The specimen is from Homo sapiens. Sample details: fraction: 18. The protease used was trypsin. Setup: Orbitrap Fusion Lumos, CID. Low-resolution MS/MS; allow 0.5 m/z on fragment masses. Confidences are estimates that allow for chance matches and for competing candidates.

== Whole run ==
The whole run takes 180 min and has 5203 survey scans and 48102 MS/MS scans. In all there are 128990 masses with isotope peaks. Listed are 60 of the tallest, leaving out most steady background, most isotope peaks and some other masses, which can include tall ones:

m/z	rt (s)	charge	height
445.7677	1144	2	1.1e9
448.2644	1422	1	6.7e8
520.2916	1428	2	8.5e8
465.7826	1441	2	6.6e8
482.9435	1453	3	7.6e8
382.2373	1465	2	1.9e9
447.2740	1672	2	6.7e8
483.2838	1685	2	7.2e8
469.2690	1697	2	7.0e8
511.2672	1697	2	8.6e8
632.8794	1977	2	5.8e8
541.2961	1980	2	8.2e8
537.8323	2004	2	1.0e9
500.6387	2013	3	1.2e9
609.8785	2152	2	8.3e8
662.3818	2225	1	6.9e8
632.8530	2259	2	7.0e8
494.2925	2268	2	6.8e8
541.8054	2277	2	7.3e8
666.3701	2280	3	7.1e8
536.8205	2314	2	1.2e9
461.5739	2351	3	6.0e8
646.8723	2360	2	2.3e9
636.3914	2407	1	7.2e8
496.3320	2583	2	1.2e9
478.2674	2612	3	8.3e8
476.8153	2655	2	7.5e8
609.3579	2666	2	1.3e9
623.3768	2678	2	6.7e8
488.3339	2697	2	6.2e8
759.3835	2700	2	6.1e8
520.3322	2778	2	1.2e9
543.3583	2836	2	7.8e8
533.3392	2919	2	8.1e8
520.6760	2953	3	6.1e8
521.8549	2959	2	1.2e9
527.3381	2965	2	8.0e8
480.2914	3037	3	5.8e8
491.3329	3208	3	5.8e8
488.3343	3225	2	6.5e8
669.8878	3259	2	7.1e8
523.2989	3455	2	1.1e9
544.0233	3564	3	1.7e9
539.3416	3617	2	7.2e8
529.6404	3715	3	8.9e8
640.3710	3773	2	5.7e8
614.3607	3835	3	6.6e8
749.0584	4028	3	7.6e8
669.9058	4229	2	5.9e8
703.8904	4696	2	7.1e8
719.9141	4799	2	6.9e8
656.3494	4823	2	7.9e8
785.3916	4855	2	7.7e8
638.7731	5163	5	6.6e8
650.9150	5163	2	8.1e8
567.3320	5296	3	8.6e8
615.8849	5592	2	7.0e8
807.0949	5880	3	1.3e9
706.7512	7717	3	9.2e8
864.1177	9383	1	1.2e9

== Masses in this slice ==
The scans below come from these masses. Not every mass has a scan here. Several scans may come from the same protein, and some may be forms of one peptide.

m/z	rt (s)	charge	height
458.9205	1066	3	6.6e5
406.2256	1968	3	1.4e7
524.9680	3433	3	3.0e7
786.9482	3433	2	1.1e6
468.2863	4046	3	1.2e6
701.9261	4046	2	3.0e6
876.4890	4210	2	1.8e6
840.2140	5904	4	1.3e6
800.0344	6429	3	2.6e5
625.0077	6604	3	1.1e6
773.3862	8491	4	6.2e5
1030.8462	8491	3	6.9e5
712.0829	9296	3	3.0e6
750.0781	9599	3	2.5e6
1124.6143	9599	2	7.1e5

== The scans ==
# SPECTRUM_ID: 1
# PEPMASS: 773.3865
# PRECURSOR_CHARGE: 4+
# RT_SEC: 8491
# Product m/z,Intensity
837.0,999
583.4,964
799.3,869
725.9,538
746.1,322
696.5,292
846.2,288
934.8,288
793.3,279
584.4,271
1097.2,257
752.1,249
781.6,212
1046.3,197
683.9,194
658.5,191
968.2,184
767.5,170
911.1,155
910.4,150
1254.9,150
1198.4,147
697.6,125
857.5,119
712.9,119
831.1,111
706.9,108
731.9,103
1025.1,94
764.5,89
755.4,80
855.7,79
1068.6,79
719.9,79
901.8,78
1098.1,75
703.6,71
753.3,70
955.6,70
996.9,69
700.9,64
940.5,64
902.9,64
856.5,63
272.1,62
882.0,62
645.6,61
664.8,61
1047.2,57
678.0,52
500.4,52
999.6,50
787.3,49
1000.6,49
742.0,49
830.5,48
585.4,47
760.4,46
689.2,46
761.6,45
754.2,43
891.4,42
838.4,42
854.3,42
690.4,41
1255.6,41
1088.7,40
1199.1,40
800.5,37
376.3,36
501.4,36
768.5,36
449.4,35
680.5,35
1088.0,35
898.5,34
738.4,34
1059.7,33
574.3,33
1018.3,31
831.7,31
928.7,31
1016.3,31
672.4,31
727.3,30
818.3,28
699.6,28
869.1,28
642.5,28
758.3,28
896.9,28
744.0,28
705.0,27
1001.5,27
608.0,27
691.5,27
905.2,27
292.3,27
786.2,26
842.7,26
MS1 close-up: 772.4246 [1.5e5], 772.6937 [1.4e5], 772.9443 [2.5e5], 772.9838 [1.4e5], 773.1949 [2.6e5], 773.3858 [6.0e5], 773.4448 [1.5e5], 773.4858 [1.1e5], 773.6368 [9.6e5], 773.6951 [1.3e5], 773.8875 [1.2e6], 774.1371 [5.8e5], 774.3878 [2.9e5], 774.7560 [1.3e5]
Peak annotations:
m/z 837.0: b13-H2O++
m/z 583.4: y5
m/z 746.1: b11++
m/z 696.5: y6
m/z 846.2: b13++
m/z 584.4: y5 iso1
m/z 1097.2: b19++
m/z 781.6: b12++
m/z 968.2: b15++
m/z 767.5: y7
m/z 910.4: b14++
m/z 1254.9: b22++
m/z 1198.4: b21++
m/z 697.6: y6 iso1
m/z 1025.1: b17++
m/z 955.6: y9
m/z 272.1: y2
m/z 768.5: y7 iso1
m/z 898.5: y8
Possible sequences:
1. [TMT6plex]-VGLFAEMTHFQAEEDGGSGMALPTLPR 99%
Protein: Rho guanine nucleotide exchange factor 2 (ARHGEF2, Q92974)

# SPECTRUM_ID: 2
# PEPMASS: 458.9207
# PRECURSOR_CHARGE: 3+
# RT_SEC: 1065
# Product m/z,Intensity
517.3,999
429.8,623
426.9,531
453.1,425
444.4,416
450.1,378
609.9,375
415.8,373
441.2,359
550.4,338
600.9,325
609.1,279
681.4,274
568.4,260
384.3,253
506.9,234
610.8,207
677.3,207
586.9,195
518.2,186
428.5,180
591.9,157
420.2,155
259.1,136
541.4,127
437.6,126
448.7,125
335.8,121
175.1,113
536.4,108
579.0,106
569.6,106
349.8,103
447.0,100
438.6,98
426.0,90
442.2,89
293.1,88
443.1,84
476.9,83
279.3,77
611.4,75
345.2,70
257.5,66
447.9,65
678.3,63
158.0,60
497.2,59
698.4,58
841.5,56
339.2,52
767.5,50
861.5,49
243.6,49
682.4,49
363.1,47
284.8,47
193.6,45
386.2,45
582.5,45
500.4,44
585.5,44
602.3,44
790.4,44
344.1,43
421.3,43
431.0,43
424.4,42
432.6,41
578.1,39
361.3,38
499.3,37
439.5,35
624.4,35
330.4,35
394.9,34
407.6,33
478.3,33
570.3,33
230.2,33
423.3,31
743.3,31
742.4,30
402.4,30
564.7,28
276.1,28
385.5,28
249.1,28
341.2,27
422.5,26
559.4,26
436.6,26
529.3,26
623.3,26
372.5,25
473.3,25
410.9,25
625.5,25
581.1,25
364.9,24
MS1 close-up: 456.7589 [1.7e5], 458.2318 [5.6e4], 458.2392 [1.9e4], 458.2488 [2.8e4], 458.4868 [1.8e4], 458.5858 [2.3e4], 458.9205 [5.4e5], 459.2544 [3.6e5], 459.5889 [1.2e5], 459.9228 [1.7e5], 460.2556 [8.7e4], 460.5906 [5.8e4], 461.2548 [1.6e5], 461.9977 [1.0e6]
Peak annotations:
m/z 517.3: y5
m/z 429.8: b5++
m/z 453.1: parent-H2O+++
m/z 550.4: b8++
m/z 600.9: b9++
m/z 681.4: b4-NH3
m/z 568.4: b3-NH3
m/z 506.9: b7++
m/z 677.3: y6
m/z 518.2: y5 iso1
m/z 591.9: b9-H2O++
m/z 420.2: y4
m/z 259.1: y5++ or y2-NH3
m/z 541.4: b8-H2O++
m/z 175.1: y1
m/z 349.8: b4++
m/z 293.1: b3++
m/z 678.3: y6 iso1
m/z 698.4: b4
m/z 861.5: y8
m/z 682.4: b4-NH3 iso1
m/z 386.2: b1
m/z 585.5: b3
m/z 790.4: y7
m/z 421.3: y4 iso1
m/z 276.1: y2
Possible sequences:
1. [TMT6plex]-RQALC[Carbamidomethyl]PGSTR 99%
Protein: Rho guanine nucleotide exchange factor 2 (ARHGEF2, Q92974)

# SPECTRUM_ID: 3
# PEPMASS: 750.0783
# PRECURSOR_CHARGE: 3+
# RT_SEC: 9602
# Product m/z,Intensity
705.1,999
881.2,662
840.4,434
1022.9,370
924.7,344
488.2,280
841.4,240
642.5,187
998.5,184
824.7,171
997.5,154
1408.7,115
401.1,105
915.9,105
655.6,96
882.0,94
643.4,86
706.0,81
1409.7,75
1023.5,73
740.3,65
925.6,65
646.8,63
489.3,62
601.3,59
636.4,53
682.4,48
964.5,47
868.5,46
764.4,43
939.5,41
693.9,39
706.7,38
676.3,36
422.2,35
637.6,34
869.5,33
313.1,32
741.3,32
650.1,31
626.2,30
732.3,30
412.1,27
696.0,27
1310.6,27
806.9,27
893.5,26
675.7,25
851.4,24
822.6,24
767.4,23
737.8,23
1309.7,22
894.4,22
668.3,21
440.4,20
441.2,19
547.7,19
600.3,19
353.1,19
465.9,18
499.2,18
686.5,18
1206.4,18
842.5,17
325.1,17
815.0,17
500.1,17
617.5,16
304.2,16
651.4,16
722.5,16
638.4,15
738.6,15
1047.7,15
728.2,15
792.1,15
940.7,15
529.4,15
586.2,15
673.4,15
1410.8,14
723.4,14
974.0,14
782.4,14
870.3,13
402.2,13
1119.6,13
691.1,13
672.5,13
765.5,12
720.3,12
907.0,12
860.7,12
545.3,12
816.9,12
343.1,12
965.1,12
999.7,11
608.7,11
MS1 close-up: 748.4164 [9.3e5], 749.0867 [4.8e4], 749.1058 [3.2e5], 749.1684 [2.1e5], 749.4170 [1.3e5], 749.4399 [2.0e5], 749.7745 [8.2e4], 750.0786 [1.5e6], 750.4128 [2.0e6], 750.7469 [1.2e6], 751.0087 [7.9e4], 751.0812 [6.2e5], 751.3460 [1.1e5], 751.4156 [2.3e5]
Peak annotations:
m/z 705.1: b10++
m/z 881.2: b14++
m/z 840.4: y8
m/z 1022.9: b17++
m/z 924.7: b15++
m/z 488.2: y4
m/z 841.4: y8 iso1
m/z 642.5: b3
m/z 824.7: b13++
m/z 997.5: b6
m/z 1408.7: b10
m/z 401.1: y3
m/z 915.9: b15-H2O++ or b15-NH3++
m/z 655.6: b9++
m/z 643.4: b3 iso1
m/z 1409.7: b10 iso1
m/z 489.3: y4 iso1
m/z 601.3: y5
m/z 868.5: b5
m/z 939.5: y9
m/z 869.5: b5 iso1
m/z 696.0: b10-H2O++
m/z 1309.7: b9
m/z 940.7: y9 iso1
m/z 402.2: y3 iso1
Possible sequences:
1. [TMT6plex]-IWIPEEPSQVPAALSPVW 99%
Protein: Brefeldin A-inhibited guanine nucleotide-exchange protein 2 (ARFGEF2, Q9Y6D5)

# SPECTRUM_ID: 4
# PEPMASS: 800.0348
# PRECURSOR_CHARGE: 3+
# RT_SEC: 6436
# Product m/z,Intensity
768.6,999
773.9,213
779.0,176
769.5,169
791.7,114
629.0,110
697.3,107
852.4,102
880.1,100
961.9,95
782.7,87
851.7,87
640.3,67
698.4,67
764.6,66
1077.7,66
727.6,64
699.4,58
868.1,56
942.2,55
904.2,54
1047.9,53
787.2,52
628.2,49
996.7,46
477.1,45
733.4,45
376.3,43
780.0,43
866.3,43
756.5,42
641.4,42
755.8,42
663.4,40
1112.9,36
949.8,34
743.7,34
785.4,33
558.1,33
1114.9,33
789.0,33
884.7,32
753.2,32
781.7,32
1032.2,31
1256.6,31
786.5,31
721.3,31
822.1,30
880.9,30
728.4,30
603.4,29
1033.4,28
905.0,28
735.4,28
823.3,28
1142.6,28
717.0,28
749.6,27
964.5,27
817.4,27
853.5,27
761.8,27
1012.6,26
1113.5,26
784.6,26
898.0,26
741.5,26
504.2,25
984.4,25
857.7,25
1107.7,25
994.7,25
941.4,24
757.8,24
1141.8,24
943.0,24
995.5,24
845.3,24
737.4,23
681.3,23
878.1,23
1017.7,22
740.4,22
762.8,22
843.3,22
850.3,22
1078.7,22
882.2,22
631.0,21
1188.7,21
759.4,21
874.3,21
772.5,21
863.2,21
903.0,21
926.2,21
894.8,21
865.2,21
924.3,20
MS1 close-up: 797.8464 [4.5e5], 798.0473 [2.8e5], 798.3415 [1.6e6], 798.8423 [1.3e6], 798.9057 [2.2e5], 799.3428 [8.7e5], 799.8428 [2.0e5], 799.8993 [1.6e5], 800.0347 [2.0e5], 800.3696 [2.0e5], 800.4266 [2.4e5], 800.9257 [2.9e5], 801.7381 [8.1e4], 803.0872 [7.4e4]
Peak annotations:
m/z 629.0: y11++
m/z 697.3: y6
m/z 880.1: b13++
m/z 961.9: b14++
m/z 851.7: b12++
m/z 640.3: y5
m/z 477.1: y4
m/z 1256.6: y11
m/z 721.3: b4
m/z 1142.6: b7
Possible sequences:
1. [TMT6plex]-TFQDEYEISEMVGYC[Carbamidomethyl]AAR 70%
Protein: Gasdermin-C (GSDMC, Q9BYG8), if the peptide is right

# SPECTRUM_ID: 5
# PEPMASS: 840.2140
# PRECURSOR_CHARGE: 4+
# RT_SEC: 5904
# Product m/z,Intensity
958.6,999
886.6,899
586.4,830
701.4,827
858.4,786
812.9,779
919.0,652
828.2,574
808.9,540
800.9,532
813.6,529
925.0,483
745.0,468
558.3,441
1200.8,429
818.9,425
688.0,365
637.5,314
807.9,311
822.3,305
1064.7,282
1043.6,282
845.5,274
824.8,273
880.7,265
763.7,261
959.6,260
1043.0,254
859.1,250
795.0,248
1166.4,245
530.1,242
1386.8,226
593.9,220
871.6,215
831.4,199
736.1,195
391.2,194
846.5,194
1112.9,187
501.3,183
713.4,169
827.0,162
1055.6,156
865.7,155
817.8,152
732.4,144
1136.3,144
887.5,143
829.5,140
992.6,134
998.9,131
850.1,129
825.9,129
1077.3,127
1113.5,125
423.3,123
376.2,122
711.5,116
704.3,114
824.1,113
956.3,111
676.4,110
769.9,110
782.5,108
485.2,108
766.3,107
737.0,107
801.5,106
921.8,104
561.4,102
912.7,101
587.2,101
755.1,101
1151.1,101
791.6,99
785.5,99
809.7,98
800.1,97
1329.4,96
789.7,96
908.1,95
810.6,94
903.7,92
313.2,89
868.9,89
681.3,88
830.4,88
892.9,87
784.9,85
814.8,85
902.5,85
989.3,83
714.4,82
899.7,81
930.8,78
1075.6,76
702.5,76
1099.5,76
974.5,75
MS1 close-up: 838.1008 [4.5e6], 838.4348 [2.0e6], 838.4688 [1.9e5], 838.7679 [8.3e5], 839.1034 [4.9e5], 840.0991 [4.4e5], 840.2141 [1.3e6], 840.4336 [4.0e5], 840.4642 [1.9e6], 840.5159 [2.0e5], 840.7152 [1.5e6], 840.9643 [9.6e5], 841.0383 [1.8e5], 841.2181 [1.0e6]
Peak annotations:
m/z 958.6: b7 or y14++
m/z 586.4: y3
m/z 701.4: y4
m/z 858.4: y12++
m/z 812.9: b13-H2O++
m/z 808.9: y11++
m/z 800.9: y18+++
m/z 745.0: y10++
m/z 558.3: y6++
m/z 1200.8: y18++
m/z 688.0: y9++
m/z 637.5: y8++
m/z 822.3: b13++
m/z 845.5: b6
m/z 1043.0: b17++
m/z 1386.8: b22++
m/z 871.6: b14++
m/z 1055.6: b8
m/z 732.4: b5
m/z 992.6: b16++
m/z 376.2: y1
m/z 587.2: y3 iso1
m/z 1329.4: b21++
m/z 908.1: y13++
m/z 702.5: y4 iso1
Possible sequences:
1. [TMT6plex]-SAENTILPEEETVVQNTSAGK[TMT6plex]DPLK[TMT6plex] 99%
Protein: Kinesin-like protein KIF14 (KIF14, Q15058)

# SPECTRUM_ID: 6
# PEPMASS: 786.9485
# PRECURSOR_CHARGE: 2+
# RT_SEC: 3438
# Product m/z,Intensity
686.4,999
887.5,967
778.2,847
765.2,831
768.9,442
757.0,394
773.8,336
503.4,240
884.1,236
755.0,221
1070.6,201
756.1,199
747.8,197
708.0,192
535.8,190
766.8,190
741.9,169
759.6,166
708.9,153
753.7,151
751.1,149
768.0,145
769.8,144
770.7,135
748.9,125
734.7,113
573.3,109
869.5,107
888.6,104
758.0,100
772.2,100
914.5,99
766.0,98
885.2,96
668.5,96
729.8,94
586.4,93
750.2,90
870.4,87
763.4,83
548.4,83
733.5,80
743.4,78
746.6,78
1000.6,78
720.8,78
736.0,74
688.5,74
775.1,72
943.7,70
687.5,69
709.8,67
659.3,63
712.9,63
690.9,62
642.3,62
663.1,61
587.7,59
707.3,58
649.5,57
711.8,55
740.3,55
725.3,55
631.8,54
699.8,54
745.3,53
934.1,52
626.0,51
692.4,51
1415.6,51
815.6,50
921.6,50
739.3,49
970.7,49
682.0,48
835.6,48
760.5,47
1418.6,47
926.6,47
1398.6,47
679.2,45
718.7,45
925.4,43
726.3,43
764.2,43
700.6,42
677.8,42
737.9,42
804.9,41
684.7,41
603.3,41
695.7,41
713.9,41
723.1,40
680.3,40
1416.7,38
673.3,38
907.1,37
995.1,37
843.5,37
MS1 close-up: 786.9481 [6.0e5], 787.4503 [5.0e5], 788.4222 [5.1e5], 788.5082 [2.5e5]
Peak annotations:
m/z 686.4: y6
m/z 887.5: b6
m/z 778.2: parent-H2O++
m/z 503.4: b3
m/z 1070.6: y9
m/z 535.8: y9++
m/z 573.3: y5
m/z 869.5: b6-H2O
m/z 888.6: b6 iso1
m/z 914.5: y8
m/z 668.5: y6-H2O
m/z 1000.6: b7
m/z 687.5: y6 iso1
m/z 659.3: b4
m/z 642.3: b4-NH3
Possible sequences:
1. [TMT6plex]-GTDRLDLPVTTR 98%
Protein: Rho guanine nucleotide exchange factor 2 (ARHGEF2, Q92974)

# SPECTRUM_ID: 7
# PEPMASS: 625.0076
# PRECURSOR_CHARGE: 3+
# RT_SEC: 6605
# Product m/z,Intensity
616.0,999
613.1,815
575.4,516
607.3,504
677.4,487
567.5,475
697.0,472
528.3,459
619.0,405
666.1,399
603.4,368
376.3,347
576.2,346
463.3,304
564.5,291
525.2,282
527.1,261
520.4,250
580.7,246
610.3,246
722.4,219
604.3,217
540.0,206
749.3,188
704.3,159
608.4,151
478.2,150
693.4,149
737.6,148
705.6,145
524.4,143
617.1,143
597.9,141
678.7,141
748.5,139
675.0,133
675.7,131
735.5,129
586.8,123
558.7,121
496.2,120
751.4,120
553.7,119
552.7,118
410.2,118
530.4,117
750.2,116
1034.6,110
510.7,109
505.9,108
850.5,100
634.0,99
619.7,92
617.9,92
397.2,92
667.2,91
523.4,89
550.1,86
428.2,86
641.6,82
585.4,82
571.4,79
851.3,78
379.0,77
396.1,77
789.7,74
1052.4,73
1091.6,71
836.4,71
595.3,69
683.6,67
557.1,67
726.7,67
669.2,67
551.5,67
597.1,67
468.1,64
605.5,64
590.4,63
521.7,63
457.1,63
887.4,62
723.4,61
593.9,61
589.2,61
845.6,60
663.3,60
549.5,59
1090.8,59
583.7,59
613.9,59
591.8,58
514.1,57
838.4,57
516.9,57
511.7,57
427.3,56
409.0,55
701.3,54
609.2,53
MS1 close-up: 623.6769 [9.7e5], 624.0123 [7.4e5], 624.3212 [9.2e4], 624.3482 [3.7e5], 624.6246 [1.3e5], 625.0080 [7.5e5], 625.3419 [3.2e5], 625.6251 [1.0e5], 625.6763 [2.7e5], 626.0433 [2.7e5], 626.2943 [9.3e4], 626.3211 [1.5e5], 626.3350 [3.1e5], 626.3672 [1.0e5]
Peak annotations:
m/z 607.3: y4
m/z 677.4: b11++
m/z 567.5: b9-H2O++
m/z 697.0: b12-H2O++
m/z 619.0: parent-H2O+++
m/z 376.3: y1
m/z 463.3: y2
m/z 520.4: y3
m/z 722.4: y5
m/z 608.4: y4 iso1
m/z 751.4: b5
m/z 850.5: b6
m/z 634.0: b10++
Possible sequences:
1. [TMT6plex]-GFGIFVDSVDSGSK[TMT6plex] 99%
Protein: Rap guanine nucleotide exchange factor 2 (RAPGEF2, Q9Y4G8)

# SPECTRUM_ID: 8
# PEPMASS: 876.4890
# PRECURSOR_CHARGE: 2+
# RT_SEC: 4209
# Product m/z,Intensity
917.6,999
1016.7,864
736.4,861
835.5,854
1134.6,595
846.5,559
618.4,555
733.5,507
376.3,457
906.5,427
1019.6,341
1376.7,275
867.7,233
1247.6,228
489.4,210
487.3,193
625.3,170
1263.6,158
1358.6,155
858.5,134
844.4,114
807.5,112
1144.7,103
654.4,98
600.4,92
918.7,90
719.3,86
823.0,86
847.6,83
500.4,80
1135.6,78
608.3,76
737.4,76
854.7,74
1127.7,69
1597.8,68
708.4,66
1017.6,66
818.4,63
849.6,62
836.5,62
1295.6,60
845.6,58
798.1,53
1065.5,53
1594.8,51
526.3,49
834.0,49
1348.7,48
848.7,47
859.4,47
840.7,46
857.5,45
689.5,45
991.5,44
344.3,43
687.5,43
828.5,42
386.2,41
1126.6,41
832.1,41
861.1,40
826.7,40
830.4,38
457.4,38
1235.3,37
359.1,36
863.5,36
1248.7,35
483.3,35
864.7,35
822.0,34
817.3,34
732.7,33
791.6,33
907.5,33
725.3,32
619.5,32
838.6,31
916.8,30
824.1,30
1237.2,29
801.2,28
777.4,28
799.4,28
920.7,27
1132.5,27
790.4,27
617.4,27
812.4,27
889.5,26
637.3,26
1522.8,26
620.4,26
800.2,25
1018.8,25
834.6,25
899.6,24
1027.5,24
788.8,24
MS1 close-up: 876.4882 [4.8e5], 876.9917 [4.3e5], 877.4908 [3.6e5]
Peak annotations:
m/z 917.6: y6
m/z 1016.7: y7
m/z 736.4: b4
m/z 835.5: b5
m/z 1134.6: b8
m/z 846.5: y5
m/z 618.4: y3
m/z 733.5: y4
m/z 376.3: y1
m/z 906.5: b6
m/z 1019.6: b7
m/z 1376.7: b10
m/z 867.7: parent-H2O++
m/z 489.4: y2
m/z 1263.6: b9
m/z 1358.6: b10-H2O
m/z 807.5: a5
m/z 1144.7: y8
m/z 600.4: y3-H2O
m/z 918.7: y6 iso1
m/z 719.3: b4-NH3
m/z 847.6: y5 iso1
m/z 1135.6: b8 iso1
m/z 608.3: b3
m/z 737.4: b4 iso1
m/z 1127.7: y8-NH3
m/z 708.4: a4
m/z 1017.6: y7 iso1
m/z 818.4: b5-NH3
m/z 836.5: b5 iso1
m/z 1295.6: y9
m/z 991.5: a7
m/z 828.5: y5-H2O
m/z 386.2: b1
m/z 1126.6: y8-H2O
m/z 457.4: b2
m/z 907.5: b6 iso1
m/z 619.5: y3 iso1
m/z 889.5: b6-NH3
m/z 899.6: y6-H2O
Possible sequences:
1. [TMT6plex]-RAC[Trioxidation]QVALDEIK[TMT6plex] 90%
Protein: Brefeldin A-inhibited guanine nucleotide-exchange protein 2 (ARFGEF2, Q9Y6D5)

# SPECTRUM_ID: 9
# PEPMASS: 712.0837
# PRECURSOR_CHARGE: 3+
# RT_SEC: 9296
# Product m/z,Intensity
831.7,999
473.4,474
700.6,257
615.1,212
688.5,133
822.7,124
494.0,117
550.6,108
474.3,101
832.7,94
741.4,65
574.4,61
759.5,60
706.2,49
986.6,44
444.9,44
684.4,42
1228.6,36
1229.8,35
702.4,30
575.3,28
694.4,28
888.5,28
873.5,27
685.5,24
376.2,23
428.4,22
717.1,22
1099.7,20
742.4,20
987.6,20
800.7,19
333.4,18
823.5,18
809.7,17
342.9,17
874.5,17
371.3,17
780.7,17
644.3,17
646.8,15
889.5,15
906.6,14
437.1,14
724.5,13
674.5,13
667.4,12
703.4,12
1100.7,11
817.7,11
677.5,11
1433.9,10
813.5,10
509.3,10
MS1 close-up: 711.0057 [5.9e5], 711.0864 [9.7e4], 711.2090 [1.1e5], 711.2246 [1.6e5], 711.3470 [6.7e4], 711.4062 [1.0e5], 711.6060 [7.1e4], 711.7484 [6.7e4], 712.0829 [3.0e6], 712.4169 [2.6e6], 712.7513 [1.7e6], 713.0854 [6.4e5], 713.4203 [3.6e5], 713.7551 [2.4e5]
Peak annotations:
m/z 831.7: b13++
m/z 473.4: y2
m/z 615.1: b9++
m/z 688.5: b10++
m/z 822.7: b13-H2O++
m/z 494.0: b7++
m/z 550.6: b8++
m/z 474.3: y2 iso1
m/z 741.4: y5-H2O
m/z 574.4: y3
m/z 759.5: y5
m/z 706.2: parent-H2O+++
m/z 986.6: b7
m/z 684.4: y4-H2O
m/z 1228.6: b9
m/z 702.4: y4
m/z 575.3: y3 iso1
m/z 888.5: y6-H2O
m/z 873.5: b6
m/z 376.2: y1
m/z 717.1: b11++
m/z 1099.7: b8
m/z 987.6: b7 iso1
m/z 874.5: b6 iso1
m/z 889.5: y6-H2O iso1
m/z 703.4: y4 iso1
m/z 1100.7: b8 iso1
Possible sequences:
1. [TMT6plex]-VAMLTQILEFGQTPK[TMT6plex] 99%
Protein: Protein FAN (NSMAF, Q92636)

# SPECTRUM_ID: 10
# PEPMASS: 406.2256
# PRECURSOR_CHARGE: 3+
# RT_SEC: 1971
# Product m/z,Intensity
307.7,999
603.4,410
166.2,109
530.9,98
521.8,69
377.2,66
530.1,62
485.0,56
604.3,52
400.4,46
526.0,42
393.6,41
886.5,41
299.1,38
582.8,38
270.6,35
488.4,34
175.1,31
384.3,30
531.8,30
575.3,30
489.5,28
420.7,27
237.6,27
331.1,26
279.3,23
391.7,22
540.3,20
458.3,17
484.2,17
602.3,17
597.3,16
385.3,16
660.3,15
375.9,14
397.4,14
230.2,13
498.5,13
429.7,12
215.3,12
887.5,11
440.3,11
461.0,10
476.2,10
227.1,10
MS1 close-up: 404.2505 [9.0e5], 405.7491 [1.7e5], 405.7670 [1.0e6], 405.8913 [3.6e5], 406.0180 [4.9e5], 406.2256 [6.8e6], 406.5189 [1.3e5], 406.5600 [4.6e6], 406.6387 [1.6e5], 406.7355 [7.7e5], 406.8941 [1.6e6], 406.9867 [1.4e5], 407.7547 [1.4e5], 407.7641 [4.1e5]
Peak annotations:
m/z 307.7: y5++
m/z 603.4: b3
m/z 166.2: y2++
m/z 521.8: b7++
m/z 377.2: b1
m/z 604.3: b3 iso1
m/z 400.4: parent-H2O+++
m/z 886.5: b6
m/z 175.1: y1
m/z 575.3: a3
m/z 420.7: y7++
m/z 331.1: y2
m/z 279.3: y4++
m/z 887.5: b6 iso1
Possible sequences:
1. [TMT6plex]-FPEGPERR 99%
Protein: Rho guanine nucleotide exchange factor 2 (ARHGEF2, Q92974)

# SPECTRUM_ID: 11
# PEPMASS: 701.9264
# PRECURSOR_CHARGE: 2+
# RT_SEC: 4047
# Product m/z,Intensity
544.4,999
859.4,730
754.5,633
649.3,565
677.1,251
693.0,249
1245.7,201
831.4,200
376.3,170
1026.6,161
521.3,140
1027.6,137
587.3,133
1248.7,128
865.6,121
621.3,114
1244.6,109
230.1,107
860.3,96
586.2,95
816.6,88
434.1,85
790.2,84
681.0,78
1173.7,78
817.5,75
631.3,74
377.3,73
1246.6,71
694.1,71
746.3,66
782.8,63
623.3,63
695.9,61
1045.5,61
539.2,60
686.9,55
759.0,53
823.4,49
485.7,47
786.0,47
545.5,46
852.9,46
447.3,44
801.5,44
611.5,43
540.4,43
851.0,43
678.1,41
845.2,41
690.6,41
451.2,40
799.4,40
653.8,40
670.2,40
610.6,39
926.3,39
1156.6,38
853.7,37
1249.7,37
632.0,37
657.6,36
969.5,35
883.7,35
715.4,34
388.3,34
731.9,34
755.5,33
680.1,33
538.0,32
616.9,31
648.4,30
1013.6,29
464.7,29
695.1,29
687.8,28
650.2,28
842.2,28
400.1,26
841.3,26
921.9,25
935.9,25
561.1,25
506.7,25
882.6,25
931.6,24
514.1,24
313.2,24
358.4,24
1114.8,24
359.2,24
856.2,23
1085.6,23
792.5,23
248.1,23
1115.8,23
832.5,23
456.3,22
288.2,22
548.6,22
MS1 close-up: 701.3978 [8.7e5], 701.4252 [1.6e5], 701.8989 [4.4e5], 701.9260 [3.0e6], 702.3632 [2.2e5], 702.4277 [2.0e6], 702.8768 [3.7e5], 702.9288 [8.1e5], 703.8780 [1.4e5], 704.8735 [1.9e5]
Peak annotations:
m/z 544.4: y3
m/z 859.4: b6
m/z 754.5: y5
m/z 649.3: b4
m/z 693.0: parent-H2O++
m/z 831.4: a6
m/z 376.3: y1
m/z 1026.6: y8
m/z 521.3: b3
m/z 865.6: y6-NH3
m/z 621.3: a4
m/z 860.3: b6 iso1
m/z 631.3: b4-H2O
m/z 746.3: b5
m/z 545.5: y3 iso1
m/z 447.3: y2
m/z 969.5: y7
m/z 755.5: y5 iso1
m/z 650.2: b4 iso1
m/z 882.6: y6
Possible sequences:
1. [TMT6plex]-FGSQPIPAK[TMT6plex] 99%
Protein: Serine/threonine-protein kinase Nek1 (NEK1, Q96PY6)

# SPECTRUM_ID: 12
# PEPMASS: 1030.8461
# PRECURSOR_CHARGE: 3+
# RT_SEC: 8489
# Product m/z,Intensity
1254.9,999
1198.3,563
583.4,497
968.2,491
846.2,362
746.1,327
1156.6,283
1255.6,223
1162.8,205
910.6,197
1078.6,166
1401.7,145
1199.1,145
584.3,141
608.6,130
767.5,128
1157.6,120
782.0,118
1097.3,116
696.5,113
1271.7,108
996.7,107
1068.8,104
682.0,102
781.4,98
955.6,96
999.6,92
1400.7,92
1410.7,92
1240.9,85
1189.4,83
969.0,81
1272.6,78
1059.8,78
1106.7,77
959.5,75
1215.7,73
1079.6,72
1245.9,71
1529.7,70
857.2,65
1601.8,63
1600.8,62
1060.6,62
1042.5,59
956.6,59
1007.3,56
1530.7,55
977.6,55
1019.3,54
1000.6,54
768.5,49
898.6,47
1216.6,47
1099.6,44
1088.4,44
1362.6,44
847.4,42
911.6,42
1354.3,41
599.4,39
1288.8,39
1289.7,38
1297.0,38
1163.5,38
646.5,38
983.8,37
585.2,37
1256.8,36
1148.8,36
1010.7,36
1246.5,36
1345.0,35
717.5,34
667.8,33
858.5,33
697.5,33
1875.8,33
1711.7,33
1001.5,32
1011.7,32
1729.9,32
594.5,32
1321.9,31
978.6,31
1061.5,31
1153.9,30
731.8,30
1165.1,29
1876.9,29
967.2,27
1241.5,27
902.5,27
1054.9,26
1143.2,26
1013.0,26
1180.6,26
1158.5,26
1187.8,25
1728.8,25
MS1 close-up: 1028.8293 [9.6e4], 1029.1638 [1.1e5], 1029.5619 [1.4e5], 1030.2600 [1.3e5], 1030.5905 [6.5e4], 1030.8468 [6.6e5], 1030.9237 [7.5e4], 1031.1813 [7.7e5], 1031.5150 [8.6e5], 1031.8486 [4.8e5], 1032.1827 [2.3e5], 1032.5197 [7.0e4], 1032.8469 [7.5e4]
The same neutral mass as scan 1, in a different charge state and at about the same time. Shared peaks include that scan's b19++, b21++, b22++, y5, y6, y7, y8 and y9.
Peak annotations:
m/z 1254.9: b22++
m/z 1198.3: b21++
m/z 583.4: y5
m/z 968.2: b15++
m/z 846.2: b13++
m/z 746.1: b11++
m/z 1156.6: y12
m/z 1162.8: b20++
m/z 910.6: b14++
m/z 1078.6: b8
m/z 584.3: y5 iso1
m/z 608.6: b9++
m/z 767.5: y7
m/z 1157.6: y12 iso1
m/z 1097.3: b19++
m/z 696.5: y6
m/z 1271.7: y13
m/z 996.7: b16++
m/z 1068.8: b18++
m/z 682.0: b10++
m/z 781.4: b12++
m/z 955.6: y9
m/z 1400.7: y14
m/z 1410.7: b25++
m/z 1272.6: y13 iso1
m/z 1215.7: b9
m/z 1079.6: b8 iso1
m/z 1529.7: y15
m/z 1601.8: y16 iso1
m/z 1600.8: y16
m/z 1042.5: y10
m/z 956.6: y9 iso1
m/z 1530.7: y15 iso1
m/z 977.6: b7
m/z 768.5: y7 iso1
m/z 898.6: y8
m/z 1216.6: b9 iso1
m/z 1099.6: y11
m/z 646.5: b4
m/z 717.5: b5
m/z 697.5: y6 iso1
m/z 1729.9: y17 iso1
m/z 978.6: b7 iso1
m/z 1728.8: y17
Possible sequences:
1. [TMT6plex]-VGLFAEMTHFQAEEDGGSGMALPTLPR 99%
Protein: Rho guanine nucleotide exchange factor 2 (ARHGEF2, Q92974)

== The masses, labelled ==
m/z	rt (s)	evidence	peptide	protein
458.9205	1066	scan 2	[TMT6plex]-RQALC[Carbamidomethyl]PGSTR	ARHGEF2
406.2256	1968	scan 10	[TMT6plex]-FPEGPERR	ARHGEF2
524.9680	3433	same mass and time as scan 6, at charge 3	[TMT6plex]-GTDRLDLPVTTR	ARHGEF2
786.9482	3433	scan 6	[TMT6plex]-GTDRLDLPVTTR	ARHGEF2
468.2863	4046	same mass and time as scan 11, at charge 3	[TMT6plex]-FGSQPIPAK[TMT6plex]	NEK1
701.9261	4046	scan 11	[TMT6plex]-FGSQPIPAK[TMT6plex]	NEK1
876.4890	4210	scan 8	[TMT6plex]-RAC[Trioxidation]QVALDEIK[TMT6plex]	ARFGEF2
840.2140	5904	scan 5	[TMT6plex]-SAENTILPEEETVVQNTSAGK[TMT6plex]DPLK[TMT6plex]	KIF14
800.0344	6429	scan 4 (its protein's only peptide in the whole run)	[TMT6plex]-TFQDEYEISEMVGYC[Carbamidomethyl]AAR (uncertain)	GSDMC, if the peptide is right (rests on one peptide)
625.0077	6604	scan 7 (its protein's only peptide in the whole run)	[TMT6plex]-GFGIFVDSVDSGSK[TMT6plex]	RAPGEF2 (rests on one peptide)
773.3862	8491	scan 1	[TMT6plex]-VGLFAEMTHFQAEEDGGSGMALPTLPR	ARHGEF2
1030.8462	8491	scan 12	[TMT6plex]-VGLFAEMTHFQAEEDGGSGMALPTLPR	ARHGEF2
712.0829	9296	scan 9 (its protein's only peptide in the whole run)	[TMT6plex]-VAMLTQILEFGQTPK[TMT6plex]	NSMAF (rests on one peptide)
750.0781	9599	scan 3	[TMT6plex]-IWIPEEPSQVPAALSPVW	ARFGEF2
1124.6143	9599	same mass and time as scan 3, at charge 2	[TMT6plex]-IWIPEEPSQVPAALSPVW	ARFGEF2

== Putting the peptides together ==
- Scans 1, 2, 6, 10 and 12: 4 peptides of Rho guanine nucleotide exchange factor 2 (ARHGEF2, Q92974). These scans cover residues 302-311, 612-638, 767-774 and 905-916 of its 986 residues.
- Scans 3 and 8: 2 peptides of Brefeldin A-inhibited guanine nucleotide-exchange protein 2 (ARFGEF2, Q9Y6D5). These scans cover residues 34-44 and 1768-1785 of its 1785 residues.